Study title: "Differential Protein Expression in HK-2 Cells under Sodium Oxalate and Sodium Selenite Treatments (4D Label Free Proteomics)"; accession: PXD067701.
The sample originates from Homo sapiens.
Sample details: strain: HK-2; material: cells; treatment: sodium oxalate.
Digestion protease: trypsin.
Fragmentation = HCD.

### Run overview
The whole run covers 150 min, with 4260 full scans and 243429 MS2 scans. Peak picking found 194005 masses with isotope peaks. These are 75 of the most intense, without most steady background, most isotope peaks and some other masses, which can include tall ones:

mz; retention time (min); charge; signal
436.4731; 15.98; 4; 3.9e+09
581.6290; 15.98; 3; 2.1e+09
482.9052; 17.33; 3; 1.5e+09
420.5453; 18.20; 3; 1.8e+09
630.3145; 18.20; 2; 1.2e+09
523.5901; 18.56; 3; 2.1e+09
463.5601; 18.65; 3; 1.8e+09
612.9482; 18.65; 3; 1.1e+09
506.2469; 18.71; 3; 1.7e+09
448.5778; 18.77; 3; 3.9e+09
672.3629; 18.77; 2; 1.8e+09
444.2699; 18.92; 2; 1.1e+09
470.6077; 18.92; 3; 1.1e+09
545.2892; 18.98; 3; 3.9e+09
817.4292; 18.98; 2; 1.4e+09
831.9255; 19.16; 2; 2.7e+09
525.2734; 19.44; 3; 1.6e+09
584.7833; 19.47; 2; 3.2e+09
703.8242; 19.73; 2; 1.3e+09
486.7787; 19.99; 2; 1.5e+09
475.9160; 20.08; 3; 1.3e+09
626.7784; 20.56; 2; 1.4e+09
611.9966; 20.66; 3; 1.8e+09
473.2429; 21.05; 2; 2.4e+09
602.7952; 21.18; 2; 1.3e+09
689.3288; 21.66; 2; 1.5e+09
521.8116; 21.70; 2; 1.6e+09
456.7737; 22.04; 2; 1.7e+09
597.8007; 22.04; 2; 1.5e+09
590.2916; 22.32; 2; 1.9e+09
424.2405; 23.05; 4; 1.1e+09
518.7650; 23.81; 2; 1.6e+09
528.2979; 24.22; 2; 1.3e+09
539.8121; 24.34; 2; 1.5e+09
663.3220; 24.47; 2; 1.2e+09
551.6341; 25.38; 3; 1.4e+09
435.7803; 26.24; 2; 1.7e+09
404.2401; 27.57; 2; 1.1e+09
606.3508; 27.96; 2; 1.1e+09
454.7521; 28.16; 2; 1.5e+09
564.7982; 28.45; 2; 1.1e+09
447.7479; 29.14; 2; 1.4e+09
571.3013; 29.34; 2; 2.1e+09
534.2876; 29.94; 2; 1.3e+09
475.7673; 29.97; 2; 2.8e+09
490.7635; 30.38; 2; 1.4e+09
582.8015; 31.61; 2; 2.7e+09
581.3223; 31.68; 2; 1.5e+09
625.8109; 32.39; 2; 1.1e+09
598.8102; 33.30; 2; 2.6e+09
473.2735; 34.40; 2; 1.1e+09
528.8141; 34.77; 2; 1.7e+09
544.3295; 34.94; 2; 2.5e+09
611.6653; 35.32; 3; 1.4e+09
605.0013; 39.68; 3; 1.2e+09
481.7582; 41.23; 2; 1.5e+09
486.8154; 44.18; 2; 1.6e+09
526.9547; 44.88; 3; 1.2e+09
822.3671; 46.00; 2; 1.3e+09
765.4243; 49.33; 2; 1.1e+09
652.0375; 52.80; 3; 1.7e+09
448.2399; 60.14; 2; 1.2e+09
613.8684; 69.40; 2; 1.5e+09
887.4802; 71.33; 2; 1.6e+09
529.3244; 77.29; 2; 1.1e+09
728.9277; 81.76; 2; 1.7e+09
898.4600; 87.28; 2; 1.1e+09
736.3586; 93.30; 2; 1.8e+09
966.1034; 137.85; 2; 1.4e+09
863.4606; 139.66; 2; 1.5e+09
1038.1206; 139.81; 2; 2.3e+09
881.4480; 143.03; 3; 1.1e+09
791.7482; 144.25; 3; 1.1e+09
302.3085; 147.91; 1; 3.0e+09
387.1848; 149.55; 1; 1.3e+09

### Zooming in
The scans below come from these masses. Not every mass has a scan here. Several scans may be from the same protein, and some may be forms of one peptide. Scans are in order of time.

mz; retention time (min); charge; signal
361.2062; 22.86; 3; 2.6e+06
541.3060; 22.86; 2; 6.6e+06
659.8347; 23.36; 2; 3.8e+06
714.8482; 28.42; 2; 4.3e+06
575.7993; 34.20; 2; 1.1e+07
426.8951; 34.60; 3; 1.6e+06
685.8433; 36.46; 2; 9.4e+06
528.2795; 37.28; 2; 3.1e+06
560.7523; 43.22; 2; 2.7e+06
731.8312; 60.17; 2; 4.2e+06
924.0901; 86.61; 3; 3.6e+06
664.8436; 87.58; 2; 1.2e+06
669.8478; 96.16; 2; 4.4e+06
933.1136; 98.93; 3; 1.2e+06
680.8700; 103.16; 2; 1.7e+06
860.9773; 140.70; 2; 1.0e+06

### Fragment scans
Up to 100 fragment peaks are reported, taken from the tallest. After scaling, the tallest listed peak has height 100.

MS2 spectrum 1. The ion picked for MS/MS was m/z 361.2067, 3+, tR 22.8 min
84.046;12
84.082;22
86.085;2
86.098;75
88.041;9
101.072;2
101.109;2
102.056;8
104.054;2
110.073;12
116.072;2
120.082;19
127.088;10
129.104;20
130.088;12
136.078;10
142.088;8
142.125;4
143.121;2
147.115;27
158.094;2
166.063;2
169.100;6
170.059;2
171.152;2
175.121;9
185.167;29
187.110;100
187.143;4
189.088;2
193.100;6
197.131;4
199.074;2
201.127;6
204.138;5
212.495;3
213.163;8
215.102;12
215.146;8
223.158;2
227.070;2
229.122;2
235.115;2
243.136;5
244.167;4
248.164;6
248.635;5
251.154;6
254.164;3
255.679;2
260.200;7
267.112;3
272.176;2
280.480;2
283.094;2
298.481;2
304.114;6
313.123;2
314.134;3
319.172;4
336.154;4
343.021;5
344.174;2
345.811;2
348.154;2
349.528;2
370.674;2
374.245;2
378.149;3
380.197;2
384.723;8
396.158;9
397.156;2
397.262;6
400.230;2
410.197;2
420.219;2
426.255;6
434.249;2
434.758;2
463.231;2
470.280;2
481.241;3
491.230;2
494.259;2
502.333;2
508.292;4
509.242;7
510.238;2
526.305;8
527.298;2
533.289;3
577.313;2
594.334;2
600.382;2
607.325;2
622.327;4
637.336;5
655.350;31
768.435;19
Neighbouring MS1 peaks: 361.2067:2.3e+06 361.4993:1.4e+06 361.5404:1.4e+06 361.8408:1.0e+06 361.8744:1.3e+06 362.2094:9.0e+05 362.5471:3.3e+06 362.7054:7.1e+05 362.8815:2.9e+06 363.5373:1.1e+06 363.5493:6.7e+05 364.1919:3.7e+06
Likeliest peptide: DVVLEEHLK, probability 99%
From: HEAT repeat-containing protein 1 (HEATR1, Q9H583)
What each peak is: 84.046 = immonium E-H2O | 84.082 = immonium K-NH3 | 86.098 = immonium L/I | 88.041 = a1 | 101.109 = immonium K | 102.056 = immonium E | 110.073 = immonium H | 129.104 = y1-H2O | 130.088 = y1-NH3 | 147.115 = y1 | 185.167 = internal-VL-CO | 187.110 = a2 | 213.163 = internal-VL | 223.158 = internal-HL-CO | 243.136 = internal-LE | 251.154 = internal-HL | 260.200 = y2 | 267.112 = internal-EH | 319.172 = y5-H2O++ | 378.149 = internal-EEH-H2O | 380.197 = internal-EHL | 384.723 = y6++ | 396.158 = internal-EEH | 397.262 = y3 | 508.292 = y4-H2O | 509.242 = internal-LEEH | 526.305 = y4 | 637.336 = y5-H2O | 655.350 = y5 | 768.435 = y6

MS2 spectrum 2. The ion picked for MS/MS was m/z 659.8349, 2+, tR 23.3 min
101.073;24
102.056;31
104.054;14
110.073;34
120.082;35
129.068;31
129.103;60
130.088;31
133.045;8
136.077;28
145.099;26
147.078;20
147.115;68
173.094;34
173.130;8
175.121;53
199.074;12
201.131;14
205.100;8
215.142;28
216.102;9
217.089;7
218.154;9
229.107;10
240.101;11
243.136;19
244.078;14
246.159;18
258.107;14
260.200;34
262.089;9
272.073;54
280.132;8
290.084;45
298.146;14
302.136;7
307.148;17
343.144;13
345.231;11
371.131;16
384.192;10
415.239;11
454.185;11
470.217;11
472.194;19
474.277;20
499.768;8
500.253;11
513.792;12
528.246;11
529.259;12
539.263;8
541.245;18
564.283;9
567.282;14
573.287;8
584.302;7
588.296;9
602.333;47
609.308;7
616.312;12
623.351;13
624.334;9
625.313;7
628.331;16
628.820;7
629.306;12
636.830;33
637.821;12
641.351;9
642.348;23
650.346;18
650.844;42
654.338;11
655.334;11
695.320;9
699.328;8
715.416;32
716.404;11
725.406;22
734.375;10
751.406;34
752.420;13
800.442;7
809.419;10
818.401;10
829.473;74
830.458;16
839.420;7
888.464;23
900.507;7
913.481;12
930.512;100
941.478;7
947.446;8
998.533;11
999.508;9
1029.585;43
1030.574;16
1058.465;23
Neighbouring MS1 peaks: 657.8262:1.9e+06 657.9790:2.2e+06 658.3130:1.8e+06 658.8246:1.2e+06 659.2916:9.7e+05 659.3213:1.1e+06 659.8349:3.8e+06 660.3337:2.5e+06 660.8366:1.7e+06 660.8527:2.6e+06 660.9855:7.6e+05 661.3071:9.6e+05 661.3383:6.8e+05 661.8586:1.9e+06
Likeliest peptide: EC[Carbamidomethyl]VTNLQEVAR, probability 99%
From: Lysosomal protective protein (CTSA, P10619)
What each peak is: 101.073 = immonium Q | 102.056 = a1 | 133.045 = immonium C(cam) | 175.121 = y1 | 246.159 = y2 | 262.089 = a2 | 272.073 = b2-H2O | 290.084 = b2 | 345.231 = y3 | 415.239 = y7++ | 472.194 = b4-H2O | 474.277 = y4 | 602.333 = y5 | 699.328 = b6-H2O | 715.416 = y6 | 913.481 = y8-NH3 | 930.512 = y8 | 1029.585 = y9

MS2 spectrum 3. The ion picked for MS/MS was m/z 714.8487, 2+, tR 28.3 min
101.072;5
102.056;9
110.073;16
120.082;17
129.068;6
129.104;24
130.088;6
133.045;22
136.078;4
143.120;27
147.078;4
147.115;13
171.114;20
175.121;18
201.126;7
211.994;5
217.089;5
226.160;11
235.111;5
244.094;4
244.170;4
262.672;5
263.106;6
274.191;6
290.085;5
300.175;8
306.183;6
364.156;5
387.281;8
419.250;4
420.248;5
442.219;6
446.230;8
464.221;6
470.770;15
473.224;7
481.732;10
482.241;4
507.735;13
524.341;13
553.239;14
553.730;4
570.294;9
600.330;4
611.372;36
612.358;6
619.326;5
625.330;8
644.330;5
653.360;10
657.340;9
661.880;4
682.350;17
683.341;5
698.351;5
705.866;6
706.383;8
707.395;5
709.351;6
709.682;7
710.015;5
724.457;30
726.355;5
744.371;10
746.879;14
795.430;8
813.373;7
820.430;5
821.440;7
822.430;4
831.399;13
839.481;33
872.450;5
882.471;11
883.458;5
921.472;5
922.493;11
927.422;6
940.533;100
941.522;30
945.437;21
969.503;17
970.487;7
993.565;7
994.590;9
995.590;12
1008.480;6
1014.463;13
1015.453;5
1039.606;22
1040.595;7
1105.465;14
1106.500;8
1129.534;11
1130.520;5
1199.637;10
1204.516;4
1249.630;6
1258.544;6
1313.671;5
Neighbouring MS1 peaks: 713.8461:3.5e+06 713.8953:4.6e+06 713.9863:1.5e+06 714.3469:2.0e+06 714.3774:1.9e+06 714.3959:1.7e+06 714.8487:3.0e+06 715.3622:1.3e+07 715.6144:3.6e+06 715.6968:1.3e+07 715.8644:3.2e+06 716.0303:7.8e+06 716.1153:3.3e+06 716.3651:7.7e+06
Likeliest peptide: GIEC[Carbamidomethyl]SSISDYAVK, probability 90%
From: Protein arginine N-methyltransferase 1 (PRMT1, Q99873)
What each peak is: 102.056 = immonium E | 129.104 = y1-H2O | 130.088 = y1-NH3 | 133.045 = immonium C(cam) | 136.078 = immonium Y | 143.120 = a2 | 147.115 = y1 | 171.114 = b2 | 682.350 = y6 | 795.430 = y7 | 882.471 = y8 | 969.503 = y9 | 1129.534 = y10

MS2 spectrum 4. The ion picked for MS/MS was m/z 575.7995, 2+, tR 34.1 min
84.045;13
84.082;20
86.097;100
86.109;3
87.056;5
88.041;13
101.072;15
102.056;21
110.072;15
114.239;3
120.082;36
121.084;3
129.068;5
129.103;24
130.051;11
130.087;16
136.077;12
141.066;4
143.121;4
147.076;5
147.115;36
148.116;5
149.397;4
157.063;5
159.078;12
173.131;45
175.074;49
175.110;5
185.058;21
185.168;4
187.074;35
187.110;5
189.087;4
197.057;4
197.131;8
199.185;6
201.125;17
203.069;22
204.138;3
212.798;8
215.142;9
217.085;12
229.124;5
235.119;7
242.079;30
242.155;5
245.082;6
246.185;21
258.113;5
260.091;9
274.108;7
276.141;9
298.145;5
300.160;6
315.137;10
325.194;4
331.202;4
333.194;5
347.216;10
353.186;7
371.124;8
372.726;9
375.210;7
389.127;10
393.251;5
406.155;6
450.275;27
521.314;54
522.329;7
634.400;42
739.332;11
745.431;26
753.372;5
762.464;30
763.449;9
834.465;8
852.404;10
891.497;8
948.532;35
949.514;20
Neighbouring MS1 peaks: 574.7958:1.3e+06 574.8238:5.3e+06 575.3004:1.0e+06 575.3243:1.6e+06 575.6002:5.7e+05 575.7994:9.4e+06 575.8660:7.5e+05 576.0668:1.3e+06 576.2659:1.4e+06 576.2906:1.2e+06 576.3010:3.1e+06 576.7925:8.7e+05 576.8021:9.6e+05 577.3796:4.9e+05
Likeliest peptide: DSGEQIAGFVK, probability 99%
From: Lysosomal protective protein (CTSA, P10619)
What each peak is: 84.045 = immonium E-H2O | 84.082 = immonium K-NH3 | 86.097 = immonium L/I | 88.041 = a1 | 101.072 = immonium Q | 102.056 = immonium E | 120.082 = immonium F | 121.084 = immonium F isotope | 129.068 = internal-AG | 129.103 = y1-H2O | 130.087 = y1-NH3 | 147.115 = y1 | 159.078 = internal-GE-CO | 175.074 = a2 | 185.058 = b2-H2O | 187.074 = internal-GE | 203.069 = b2 | 242.079 = b3-H2O | 242.155 = internal-QI | 246.185 = y2 | 258.113 = internal-EQ | 260.091 = b3 | 274.108 = internal-SGE | 371.124 = b4-H2O | 375.210 = internal-AGFV | 393.251 = y3 | 450.275 = y4 | 521.314 = y5 | 634.400 = y6 | 745.431 = y7-NH3 | 762.464 = y7 | 891.497 = y8 | 948.532 = y9

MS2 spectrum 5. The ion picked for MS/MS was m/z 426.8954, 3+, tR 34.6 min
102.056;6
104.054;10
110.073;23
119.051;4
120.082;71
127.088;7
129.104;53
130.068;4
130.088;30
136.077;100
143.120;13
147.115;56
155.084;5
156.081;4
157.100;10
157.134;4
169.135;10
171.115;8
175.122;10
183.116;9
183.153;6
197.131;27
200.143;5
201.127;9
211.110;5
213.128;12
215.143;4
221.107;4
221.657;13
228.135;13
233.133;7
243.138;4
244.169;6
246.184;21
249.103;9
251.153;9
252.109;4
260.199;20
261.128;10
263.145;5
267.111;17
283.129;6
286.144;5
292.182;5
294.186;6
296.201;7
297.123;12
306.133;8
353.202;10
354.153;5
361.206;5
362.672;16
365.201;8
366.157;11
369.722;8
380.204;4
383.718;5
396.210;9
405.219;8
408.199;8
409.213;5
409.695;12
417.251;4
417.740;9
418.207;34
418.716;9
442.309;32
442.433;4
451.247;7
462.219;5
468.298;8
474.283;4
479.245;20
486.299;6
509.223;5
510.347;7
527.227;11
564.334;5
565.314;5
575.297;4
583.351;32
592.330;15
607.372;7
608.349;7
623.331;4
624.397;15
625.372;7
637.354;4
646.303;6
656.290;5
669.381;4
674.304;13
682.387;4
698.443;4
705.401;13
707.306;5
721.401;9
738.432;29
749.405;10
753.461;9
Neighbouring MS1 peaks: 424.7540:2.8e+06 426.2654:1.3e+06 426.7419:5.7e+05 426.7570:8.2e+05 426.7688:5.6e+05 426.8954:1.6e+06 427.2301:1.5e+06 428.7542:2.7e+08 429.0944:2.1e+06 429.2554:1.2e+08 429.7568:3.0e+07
Likeliest peptide: EHPYFYPVVK, probability 99%
From: Casein kinase II subunit alpha' (CSNK2A2, P19784)
What each peak is: 102.056 = a1 | 110.073 = immonium H | 120.082 = immonium F | 129.104 = y1-H2O | 130.088 = y1-NH3 | 136.077 = immonium Y | 147.115 = y1 | 221.657 = y4++ | 246.184 = y2 | 249.103 = b2-H2O | 267.111 = b2 | 296.201 = internal-PVV | 408.199 = internal-PYF | 442.309 = y4 | 509.223 = b4-H2O | 527.227 = b4 | 646.303 = a5 | 656.290 = b5-H2O | 674.304 = b5

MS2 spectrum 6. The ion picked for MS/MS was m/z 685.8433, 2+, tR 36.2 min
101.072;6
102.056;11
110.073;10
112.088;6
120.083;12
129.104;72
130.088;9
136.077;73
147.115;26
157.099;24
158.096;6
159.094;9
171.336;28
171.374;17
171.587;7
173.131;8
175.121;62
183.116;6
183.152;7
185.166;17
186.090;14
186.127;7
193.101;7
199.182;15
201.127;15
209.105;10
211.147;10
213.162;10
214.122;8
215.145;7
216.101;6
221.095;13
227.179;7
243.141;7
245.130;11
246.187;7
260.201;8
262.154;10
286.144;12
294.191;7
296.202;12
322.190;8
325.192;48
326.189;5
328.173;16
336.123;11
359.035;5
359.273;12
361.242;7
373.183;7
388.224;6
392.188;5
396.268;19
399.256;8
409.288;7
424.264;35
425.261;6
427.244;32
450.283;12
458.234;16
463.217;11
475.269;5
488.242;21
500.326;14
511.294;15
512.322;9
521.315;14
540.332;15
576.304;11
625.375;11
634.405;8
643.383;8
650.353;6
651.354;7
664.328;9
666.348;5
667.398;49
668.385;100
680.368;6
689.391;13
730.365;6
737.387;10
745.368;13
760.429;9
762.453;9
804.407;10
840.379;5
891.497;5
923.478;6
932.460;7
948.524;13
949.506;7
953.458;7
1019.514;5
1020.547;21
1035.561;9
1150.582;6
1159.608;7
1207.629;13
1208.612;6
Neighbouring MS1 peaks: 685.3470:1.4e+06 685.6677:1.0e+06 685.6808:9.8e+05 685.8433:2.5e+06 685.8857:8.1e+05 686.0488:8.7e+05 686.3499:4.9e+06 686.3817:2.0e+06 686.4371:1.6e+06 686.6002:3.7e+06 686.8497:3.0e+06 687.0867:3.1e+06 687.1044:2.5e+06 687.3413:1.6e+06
Against scan 4, the neutral mass is about 220.09 Da heavier. Shared peaks include that scan's y1, y2, y4, y5, y6, y7, y8 and y9.
Likeliest peptide: YGDSGEQIAGFVK, probability 99%
From: Lysosomal protective protein (CTSA, P10619)
What each peak is: 101.072 = immonium Q | 102.056 = immonium E | 120.083 = immonium F | 129.104 = y1-H2O | 130.088 = y1-NH3 | 136.077 = immonium Y | 147.115 = y1 | 193.101 = a2 | 221.095 = b2 | 246.187 = y2 | 336.123 = b3 | 450.283 = y4 | 521.315 = y5 | 634.405 = y6 | 762.453 = y7 | 891.497 = y8 | 948.524 = y9 | 1035.561 = y10 | 1150.582 = y11
Another precursor seems to contribute: GVEVTVGHEQEEGGKWPYAGTAEAIK [z=4] - 157.099 = b2 | 260.201 = y2 | 286.144 = b3 | 689.391 = y7 | 760.429 = y8 | 1020.547 = y10

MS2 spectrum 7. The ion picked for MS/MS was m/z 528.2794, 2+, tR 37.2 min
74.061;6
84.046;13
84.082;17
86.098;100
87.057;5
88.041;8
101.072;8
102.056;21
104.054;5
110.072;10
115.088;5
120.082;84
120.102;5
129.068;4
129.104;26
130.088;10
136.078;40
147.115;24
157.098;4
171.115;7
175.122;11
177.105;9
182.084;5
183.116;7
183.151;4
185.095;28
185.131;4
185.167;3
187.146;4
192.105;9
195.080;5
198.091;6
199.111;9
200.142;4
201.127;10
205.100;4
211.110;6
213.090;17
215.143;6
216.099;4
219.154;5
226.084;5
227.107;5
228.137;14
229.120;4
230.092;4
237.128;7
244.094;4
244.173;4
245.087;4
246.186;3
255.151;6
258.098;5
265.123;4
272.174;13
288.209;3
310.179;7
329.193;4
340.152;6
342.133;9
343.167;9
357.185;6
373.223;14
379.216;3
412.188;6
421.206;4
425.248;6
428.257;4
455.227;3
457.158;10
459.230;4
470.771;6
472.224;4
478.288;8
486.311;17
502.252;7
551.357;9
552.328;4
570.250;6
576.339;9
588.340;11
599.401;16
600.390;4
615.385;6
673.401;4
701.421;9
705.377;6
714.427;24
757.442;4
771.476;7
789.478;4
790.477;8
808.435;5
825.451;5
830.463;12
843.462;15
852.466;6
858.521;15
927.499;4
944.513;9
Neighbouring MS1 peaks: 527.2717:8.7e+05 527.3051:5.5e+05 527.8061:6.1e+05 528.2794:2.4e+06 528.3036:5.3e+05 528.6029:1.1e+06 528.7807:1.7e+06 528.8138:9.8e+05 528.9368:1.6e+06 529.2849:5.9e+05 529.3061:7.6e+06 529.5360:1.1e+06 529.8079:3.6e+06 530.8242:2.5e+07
Likeliest peptide: DPEDLLTPR, probability 99%
From: Large ribosomal subunit protein mL64 (GADD45GIP1, Q8TAE8)
What each peak is: 74.061 = immonium T | 84.046 = immonium E-H2O | 86.098 = immonium L/I | 88.041 = a1 | 102.056 = immonium E | 175.122 = y1 | 185.095 = a2 | 195.080 = b2-H2O | 213.090 = b2 | 255.151 = y2-NH3 | 272.174 = y2 | 342.133 = b3 | 373.223 = y3 | 457.158 = b4 | 470.771 = y8++ | 486.311 = y4 | 570.250 = b5 | 599.401 = y5 | 714.427 = y6 | 825.451 = y7-H2O | 843.462 = y7

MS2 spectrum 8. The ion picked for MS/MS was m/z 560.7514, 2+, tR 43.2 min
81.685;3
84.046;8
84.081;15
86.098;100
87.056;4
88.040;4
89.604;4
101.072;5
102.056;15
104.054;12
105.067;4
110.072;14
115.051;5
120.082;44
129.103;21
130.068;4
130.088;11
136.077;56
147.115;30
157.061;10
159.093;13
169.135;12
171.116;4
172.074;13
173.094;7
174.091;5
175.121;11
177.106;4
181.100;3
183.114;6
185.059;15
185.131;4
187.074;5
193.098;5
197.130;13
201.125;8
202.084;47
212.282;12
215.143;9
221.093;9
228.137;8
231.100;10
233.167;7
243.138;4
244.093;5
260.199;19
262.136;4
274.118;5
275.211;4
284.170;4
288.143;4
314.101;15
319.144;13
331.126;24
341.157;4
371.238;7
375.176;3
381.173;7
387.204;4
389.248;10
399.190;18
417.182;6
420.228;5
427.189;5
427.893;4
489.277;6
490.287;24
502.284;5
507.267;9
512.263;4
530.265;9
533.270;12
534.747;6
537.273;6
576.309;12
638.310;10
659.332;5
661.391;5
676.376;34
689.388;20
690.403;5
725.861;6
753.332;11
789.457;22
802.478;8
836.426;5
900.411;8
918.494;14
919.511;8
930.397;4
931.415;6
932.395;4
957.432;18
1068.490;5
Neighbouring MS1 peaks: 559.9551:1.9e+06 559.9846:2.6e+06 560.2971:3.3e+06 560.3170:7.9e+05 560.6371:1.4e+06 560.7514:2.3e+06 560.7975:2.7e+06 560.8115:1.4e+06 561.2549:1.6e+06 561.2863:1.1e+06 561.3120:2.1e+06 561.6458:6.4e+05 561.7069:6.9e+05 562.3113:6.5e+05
Likeliest peptide: YGFDMSC[Carbamidomethyl]IK, probability 99%
From: Protein arginine N-methyltransferase 1 (PRMT1, Q99873)
What each peak is: 84.081 = immonium K-NH3 | 86.098 = immonium L/I | 88.040 = immonium D | 104.054 = immonium M | 120.082 = immonium F | 129.103 = y1-H2O | 130.088 = y1-NH3 | 136.077 = immonium Y | 147.115 = y1 | 193.098 = a2 | 221.093 = b2 | 260.199 = y2 | 420.228 = y3 | 507.267 = y4 | 638.310 = y5 | 753.332 = y6 | 900.411 = y7 | 957.432 = y8

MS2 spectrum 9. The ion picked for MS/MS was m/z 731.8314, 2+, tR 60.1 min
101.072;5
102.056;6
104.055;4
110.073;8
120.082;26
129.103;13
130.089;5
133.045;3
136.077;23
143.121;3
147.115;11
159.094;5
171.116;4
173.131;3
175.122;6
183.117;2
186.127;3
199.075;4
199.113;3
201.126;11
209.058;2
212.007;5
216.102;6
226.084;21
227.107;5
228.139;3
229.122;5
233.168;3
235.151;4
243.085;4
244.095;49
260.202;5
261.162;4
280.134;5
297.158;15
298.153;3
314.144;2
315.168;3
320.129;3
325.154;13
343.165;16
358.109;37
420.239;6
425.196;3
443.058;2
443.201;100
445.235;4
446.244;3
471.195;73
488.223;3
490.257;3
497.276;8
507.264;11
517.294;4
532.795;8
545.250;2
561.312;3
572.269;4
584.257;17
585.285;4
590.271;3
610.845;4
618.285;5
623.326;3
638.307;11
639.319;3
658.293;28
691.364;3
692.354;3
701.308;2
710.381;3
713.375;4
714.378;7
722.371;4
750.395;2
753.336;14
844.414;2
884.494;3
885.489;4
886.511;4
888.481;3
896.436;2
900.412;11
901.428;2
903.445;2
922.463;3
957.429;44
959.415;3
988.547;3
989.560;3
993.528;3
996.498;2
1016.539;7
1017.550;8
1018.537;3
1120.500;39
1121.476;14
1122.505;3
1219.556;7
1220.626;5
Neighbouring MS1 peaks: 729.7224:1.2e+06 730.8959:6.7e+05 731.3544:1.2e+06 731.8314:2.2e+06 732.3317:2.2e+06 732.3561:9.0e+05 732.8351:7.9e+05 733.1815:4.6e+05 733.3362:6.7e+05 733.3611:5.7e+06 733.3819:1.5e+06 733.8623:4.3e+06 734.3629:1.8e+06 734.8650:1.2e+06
Against scan 8, the neutral mass is about 342.16 Da heavier. The peaks in common include scan 8's y1, y2, y4, y5, y6, y7 and y8.
Likeliest peptide: ENVYGFDMSC[Carbamidomethyl]IK, probability 99%
From: Protein arginine N-methyltransferase 1 (PRMT1, Q99873)
What each peak is: 102.056 = a1 | 104.055 = immonium M | 120.082 = immonium F | 129.103 = y1-H2O | 130.089 = y1-NH3 | 133.045 = immonium C(cam) | 136.077 = immonium Y | 147.115 = y1 | 216.102 = a2 | 226.084 = b2-H2O | 244.095 = b2 | 260.202 = y2 | 315.168 = a3 | 320.129 = internal-GFD | 325.154 = b3-H2O | 343.165 = b3 | 488.223 = b4-H2O | 507.264 = y4 | 638.307 = y5 | 753.336 = y6 | 900.412 = y7 | 957.429 = y8 | 1120.500 = y9 | 1219.556 = y10

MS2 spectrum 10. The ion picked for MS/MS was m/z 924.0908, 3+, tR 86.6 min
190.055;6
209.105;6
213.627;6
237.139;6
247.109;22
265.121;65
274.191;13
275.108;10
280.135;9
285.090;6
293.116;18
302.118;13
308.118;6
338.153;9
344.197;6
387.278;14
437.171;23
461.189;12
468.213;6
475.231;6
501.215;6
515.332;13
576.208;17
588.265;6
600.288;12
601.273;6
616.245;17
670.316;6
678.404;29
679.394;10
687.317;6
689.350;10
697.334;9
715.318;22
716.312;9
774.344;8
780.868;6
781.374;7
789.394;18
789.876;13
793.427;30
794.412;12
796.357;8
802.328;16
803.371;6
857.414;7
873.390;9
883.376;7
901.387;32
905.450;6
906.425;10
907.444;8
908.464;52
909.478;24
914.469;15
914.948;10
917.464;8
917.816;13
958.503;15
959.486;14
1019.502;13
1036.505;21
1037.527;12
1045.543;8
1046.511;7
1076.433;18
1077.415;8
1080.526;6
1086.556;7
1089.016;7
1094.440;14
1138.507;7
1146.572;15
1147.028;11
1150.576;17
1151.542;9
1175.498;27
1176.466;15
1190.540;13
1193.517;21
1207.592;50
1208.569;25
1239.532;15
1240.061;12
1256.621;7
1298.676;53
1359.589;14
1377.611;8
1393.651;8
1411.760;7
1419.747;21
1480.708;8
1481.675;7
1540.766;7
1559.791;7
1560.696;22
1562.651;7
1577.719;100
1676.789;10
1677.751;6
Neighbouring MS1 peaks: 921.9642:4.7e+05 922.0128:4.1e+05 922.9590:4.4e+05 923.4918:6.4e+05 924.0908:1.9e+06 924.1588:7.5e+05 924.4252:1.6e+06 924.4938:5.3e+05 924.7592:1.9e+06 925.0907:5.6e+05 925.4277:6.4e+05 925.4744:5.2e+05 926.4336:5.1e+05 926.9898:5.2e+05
Likeliest peptide: EYWDYEAHVPSWGNQDDYQLVR, probability 99%
From: Casein kinase II subunit alpha' (CSNK2A2, P19784)
What each peak is: 209.105 = internal-AH | 237.139 = internal-HV | 265.121 = a2 | 274.191 = y2 | 275.108 = b2-H2O | 293.116 = b2 | 302.118 = internal-WD | 387.278 = y3 | 461.189 = b3-H2O | 501.215 = internal-YEAH | 515.332 = y4 | 576.208 = b4-H2O | 678.404 = y5 | 697.334 = y11++ | 780.868 = y13-NH3++ | 781.374 = y13-NH3++ isotope | 793.427 = y6 | 907.444 = y15++ | 908.464 = y7 | 1019.502 = y8-NH3 | 1036.505 = y8 | 1076.433 = b8-H2O | 1089.016 = y18++ | 1094.440 = b8 | 1150.576 = y9 | 1175.498 = b9-H2O | 1190.540 = y10-NH3 | 1193.517 = b9 | 1207.592 = y10 | 1359.589 = b11-H2O | 1377.611 = b11 | 1393.651 = y11 | 1480.708 = y12 | 1560.696 = y13-NH3 | 1577.719 = y13 | 1676.789 = y14

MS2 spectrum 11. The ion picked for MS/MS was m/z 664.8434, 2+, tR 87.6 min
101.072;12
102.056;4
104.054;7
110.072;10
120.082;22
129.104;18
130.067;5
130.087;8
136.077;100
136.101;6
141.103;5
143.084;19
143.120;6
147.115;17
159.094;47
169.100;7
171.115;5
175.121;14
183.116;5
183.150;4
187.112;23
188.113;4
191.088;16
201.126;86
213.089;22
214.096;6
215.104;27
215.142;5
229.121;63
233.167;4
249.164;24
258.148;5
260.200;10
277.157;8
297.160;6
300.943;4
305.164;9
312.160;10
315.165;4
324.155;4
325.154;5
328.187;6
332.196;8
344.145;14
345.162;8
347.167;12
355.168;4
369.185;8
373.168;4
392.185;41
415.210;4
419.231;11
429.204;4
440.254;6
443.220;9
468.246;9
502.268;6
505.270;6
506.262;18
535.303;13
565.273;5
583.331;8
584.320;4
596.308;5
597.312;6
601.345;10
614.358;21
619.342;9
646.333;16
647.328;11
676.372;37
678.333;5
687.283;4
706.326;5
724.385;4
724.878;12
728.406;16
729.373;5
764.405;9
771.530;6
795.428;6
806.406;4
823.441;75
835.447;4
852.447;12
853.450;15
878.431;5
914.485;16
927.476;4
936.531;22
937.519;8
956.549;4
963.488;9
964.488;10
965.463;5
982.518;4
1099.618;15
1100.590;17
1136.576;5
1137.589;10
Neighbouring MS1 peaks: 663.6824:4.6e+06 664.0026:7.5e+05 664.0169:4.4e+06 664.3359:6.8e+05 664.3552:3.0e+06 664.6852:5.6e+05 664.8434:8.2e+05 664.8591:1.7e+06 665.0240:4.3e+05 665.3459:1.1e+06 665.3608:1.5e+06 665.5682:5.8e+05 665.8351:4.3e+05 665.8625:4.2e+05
Likeliest peptide: DIWWNPEQLK, probability 85%
From: HEAT repeat-containing protein 1 (HEATR1, Q9H583)
What each peak is: 101.072 = immonium Q | 102.056 = immonium E | 129.104 = y1-H2O | 130.087 = y1-NH3 | 147.115 = y1 | 159.094 = immonium W | 201.126 = a2 | 229.121 = b2 | 260.200 = y2 | 355.168 = internal-PEQ | 614.358 = y5 | 728.406 = y6 | 914.485 = y7

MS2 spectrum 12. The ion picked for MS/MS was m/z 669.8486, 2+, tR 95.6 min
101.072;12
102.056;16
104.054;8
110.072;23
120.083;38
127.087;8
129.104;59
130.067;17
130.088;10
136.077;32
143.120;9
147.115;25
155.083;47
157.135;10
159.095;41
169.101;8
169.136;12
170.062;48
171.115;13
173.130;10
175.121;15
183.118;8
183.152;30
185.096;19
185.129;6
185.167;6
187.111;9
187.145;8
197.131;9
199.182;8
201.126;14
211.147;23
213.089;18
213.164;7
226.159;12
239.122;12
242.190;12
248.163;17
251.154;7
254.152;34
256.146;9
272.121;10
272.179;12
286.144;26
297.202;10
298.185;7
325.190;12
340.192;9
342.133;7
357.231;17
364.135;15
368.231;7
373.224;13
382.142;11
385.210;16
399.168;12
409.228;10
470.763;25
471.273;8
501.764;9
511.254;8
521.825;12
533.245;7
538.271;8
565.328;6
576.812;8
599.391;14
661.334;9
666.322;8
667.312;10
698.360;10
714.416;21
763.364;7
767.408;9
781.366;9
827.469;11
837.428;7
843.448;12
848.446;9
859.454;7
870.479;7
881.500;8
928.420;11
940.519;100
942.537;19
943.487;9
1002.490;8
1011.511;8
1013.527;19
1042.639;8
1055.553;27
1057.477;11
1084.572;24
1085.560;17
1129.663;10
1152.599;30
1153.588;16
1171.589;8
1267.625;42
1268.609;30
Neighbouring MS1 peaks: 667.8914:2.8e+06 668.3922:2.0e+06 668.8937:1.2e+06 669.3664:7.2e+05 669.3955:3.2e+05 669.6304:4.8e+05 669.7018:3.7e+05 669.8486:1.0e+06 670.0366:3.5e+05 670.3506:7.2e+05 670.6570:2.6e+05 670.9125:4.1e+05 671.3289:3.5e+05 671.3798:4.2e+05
Compared with scan 7, the neutral mass is about 283.14 Da heavier. Shared peaks include scan 7's y1, y2, y3, y5, y6 and y8++.
Likeliest peptide: WPDPEDLLTPR, probability 99%
From: Large ribosomal subunit protein mL64 (GADD45GIP1, Q8TAE8)
What each peak is: 102.056 = immonium E | 159.095 = immonium W | 175.121 = y1 | 256.146 = a2 | 272.179 = y2 | 342.133 = internal-DPE | 373.224 = y3 | 399.168 = b3 | 470.763 = y8++ | 576.812 = y10++ | 599.391 = y5 | 661.334 = precursor-NH3++ | 714.416 = y6 | 940.519 = y8 | 1055.553 = y9 | 1152.599 = y10

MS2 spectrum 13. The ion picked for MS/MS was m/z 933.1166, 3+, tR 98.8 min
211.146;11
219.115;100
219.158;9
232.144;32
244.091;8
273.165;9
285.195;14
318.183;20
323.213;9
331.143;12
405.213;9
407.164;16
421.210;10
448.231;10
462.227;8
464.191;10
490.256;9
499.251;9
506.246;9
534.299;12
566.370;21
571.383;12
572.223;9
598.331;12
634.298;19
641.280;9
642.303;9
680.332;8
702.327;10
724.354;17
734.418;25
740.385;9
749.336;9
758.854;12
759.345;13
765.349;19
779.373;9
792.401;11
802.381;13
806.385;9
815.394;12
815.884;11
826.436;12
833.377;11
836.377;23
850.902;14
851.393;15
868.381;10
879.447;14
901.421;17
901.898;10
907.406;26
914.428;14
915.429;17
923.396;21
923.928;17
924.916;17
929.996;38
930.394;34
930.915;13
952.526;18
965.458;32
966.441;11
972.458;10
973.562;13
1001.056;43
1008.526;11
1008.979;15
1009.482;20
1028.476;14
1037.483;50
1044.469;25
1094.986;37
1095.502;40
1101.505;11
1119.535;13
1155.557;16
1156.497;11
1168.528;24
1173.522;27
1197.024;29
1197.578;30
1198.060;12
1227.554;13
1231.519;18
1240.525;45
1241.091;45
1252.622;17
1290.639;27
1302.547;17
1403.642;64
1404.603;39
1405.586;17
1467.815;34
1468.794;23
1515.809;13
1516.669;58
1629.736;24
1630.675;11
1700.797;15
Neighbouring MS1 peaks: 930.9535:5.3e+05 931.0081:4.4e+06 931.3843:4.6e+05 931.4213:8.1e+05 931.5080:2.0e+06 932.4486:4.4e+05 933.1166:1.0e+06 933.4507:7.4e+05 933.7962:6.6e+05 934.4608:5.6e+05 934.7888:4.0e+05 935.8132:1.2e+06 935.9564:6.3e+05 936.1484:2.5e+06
Likeliest peptide: AFVSGFDGSAGTAIITEEHAAMWTDGR, probability 99%
From: Xaa-Pro aminopeptidase 1 (XPNPEP1, Q9NQW7)
What each peak is: 219.115 = b2 | 232.144 = y2 | 318.183 = b3 | 405.213 = b4 | 462.227 = b5 | 634.298 = y5 | 758.854 = y13++ | 765.349 = y6 | 806.385 = y14-H2O++ | 815.394 = y14++ | 836.377 = y7 | 850.902 = y15++ | 868.381 = b9 | 901.421 = y16++ | 907.406 = y8 | 965.458 = y18++ | 972.458 = b20-H2O++ | 1008.979 = y19++ | 1009.482 = y19++ isotope | 1028.476 = y20-H2O++ | 1037.483 = y20++ | 1044.469 = y9 | 1094.986 = y21++ | 1156.497 = y10-NH3 | 1168.528 = b13 | 1173.522 = y10 | 1197.024 = y23++ | 1302.547 = y11 | 1516.669 = y13 | 1700.797 = y15

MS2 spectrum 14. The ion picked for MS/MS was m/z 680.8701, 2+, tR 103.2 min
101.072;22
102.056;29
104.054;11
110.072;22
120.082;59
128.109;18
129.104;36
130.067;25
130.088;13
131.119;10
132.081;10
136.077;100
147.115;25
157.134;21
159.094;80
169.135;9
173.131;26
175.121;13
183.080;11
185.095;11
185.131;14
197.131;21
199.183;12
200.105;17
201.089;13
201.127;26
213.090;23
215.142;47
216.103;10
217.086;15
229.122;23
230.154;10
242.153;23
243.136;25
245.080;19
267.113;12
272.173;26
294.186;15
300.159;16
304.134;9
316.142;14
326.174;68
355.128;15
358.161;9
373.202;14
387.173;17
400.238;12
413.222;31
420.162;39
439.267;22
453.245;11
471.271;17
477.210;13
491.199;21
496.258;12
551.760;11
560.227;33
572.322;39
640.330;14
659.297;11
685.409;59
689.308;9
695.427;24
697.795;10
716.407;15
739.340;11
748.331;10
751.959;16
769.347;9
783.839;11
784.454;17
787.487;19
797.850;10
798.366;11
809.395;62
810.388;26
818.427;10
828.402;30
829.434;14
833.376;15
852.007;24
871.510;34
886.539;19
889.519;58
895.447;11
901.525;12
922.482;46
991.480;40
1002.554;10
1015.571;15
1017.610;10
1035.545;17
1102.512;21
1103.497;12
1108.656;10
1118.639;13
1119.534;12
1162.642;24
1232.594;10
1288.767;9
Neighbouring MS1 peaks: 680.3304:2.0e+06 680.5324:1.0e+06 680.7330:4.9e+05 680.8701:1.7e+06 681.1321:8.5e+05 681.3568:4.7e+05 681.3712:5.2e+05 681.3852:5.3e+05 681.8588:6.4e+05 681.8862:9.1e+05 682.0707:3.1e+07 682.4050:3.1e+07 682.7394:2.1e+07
Likeliest peptide: DPLIIPTDYWK, probability 99%
From: Xaa-Pro aminopeptidase 1 (XPNPEP1, Q9NQW7)
What each peak is: 129.104 = y1-H2O | 130.088 = y1-NH3 | 136.077 = immonium Y | 147.115 = y1 | 159.094 = immonium W | 185.095 = a2 | 213.090 = b2 | 326.174 = b3 | 439.267 = b4 | 496.258 = y3 | 809.395 = y6 | 922.482 = y7 | 1035.545 = y8

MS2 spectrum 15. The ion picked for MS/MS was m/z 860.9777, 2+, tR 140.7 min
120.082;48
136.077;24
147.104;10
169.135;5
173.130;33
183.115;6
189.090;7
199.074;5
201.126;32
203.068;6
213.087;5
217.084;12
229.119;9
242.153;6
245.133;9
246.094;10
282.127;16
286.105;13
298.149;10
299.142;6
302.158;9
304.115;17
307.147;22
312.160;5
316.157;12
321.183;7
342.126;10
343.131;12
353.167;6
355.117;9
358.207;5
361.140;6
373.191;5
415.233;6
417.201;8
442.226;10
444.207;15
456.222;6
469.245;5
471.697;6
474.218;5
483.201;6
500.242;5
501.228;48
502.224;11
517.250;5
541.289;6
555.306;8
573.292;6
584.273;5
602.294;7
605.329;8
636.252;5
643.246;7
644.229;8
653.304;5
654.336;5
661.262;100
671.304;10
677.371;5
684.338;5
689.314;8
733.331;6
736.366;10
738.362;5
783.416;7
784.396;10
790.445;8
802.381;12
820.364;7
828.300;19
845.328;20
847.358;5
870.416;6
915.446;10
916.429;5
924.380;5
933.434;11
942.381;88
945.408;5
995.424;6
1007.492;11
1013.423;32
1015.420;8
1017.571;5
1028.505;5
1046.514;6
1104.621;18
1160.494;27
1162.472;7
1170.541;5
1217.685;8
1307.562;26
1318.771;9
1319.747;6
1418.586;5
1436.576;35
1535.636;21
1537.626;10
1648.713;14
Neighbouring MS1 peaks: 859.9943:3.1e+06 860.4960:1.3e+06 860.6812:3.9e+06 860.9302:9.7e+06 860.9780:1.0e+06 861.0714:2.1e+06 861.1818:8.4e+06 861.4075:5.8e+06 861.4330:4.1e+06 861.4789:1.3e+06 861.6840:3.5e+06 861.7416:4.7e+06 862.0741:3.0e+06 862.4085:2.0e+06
Likeliest peptide: SSEVTISNLLNLFQR, probability 75%
From: HEAT repeat-containing protein 1 (HEATR1, Q9H583), if the peptide is right
What each peak is: 120.082 = immonium F | 286.105 = b3-H2O | 304.115 = b3 | 677.371 = y5 | 790.445 = y6 | 1017.571 = y8 | 1104.621 = y9 | 1217.685 = y10 | 1318.771 = y11

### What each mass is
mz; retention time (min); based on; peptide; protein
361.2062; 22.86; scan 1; DVVLEEHLK; HEATR1
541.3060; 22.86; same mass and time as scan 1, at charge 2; DVVLEEHLK; HEATR1
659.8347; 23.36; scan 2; EC[Carbamidomethyl]VTNLQEVAR; CTSA
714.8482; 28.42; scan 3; GIEC[Carbamidomethyl]SSISDYAVK; PRMT1
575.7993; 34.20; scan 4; DSGEQIAGFVK; CTSA
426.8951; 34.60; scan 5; EHPYFYPVVK; CSNK2A2
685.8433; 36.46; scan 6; YGDSGEQIAGFVK; CTSA
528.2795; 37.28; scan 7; DPEDLLTPR; GADD45GIP1
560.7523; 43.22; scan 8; YGFDMSC[Carbamidomethyl]IK; PRMT1
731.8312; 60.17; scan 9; ENVYGFDMSC[Carbamidomethyl]IK; PRMT1
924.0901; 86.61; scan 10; EYWDYEAHVPSWGNQDDYQLVR; CSNK2A2
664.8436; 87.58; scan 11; DIWWNPEQLK; HEATR1
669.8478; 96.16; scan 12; WPDPEDLLTPR; GADD45GIP1
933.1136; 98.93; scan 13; AFVSGFDGSAGTAIITEEHAAMWTDGR; XPNPEP1
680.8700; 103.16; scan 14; DPLIIPTDYWK; XPNPEP1
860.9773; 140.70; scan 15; SSEVTISNLLNLFQR (uncertain); HEATR1, if the peptide is right

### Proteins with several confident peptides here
- Scans 1 and 11: 2 peptides of HEAT repeat-containing protein 1 (HEATR1, Q9H583). These scans cover residues 441-449 and 810-819 of its 2144 residues. Scan 15 may belong here too.
- Scans 2, 4 and 6: 3 peptides of Lysosomal protective protein (CTSA, P10619). These scans cover residues 255-265 and 430-442 of its 480 residues.
- Scans 3, 8 and 9: 3 peptides of Protein arginine N-methyltransferase 1 (PRMT1, Q99873). These scans cover residues 116-128 and 217-228 of its 371 residues.
- Scans 5 and 10: 2 peptides of Casein kinase II subunit alpha' (CSNK2A2, P19784). These scans cover residues 23-44 and 321-330 of its 350 residues.
- Scans 7 and 12: 2 peptides of Large ribosomal subunit protein mL64 (GADD45GIP1, Q8TAE8). These scans cover residues 39-49 of its 222 residues.
- Scans 13 and 14: 2 peptides of Xaa-Pro aminopeptidase 1 (XPNPEP1, Q9NQW7). These scans cover residues 51-77 and 120-130 of its 623 residues.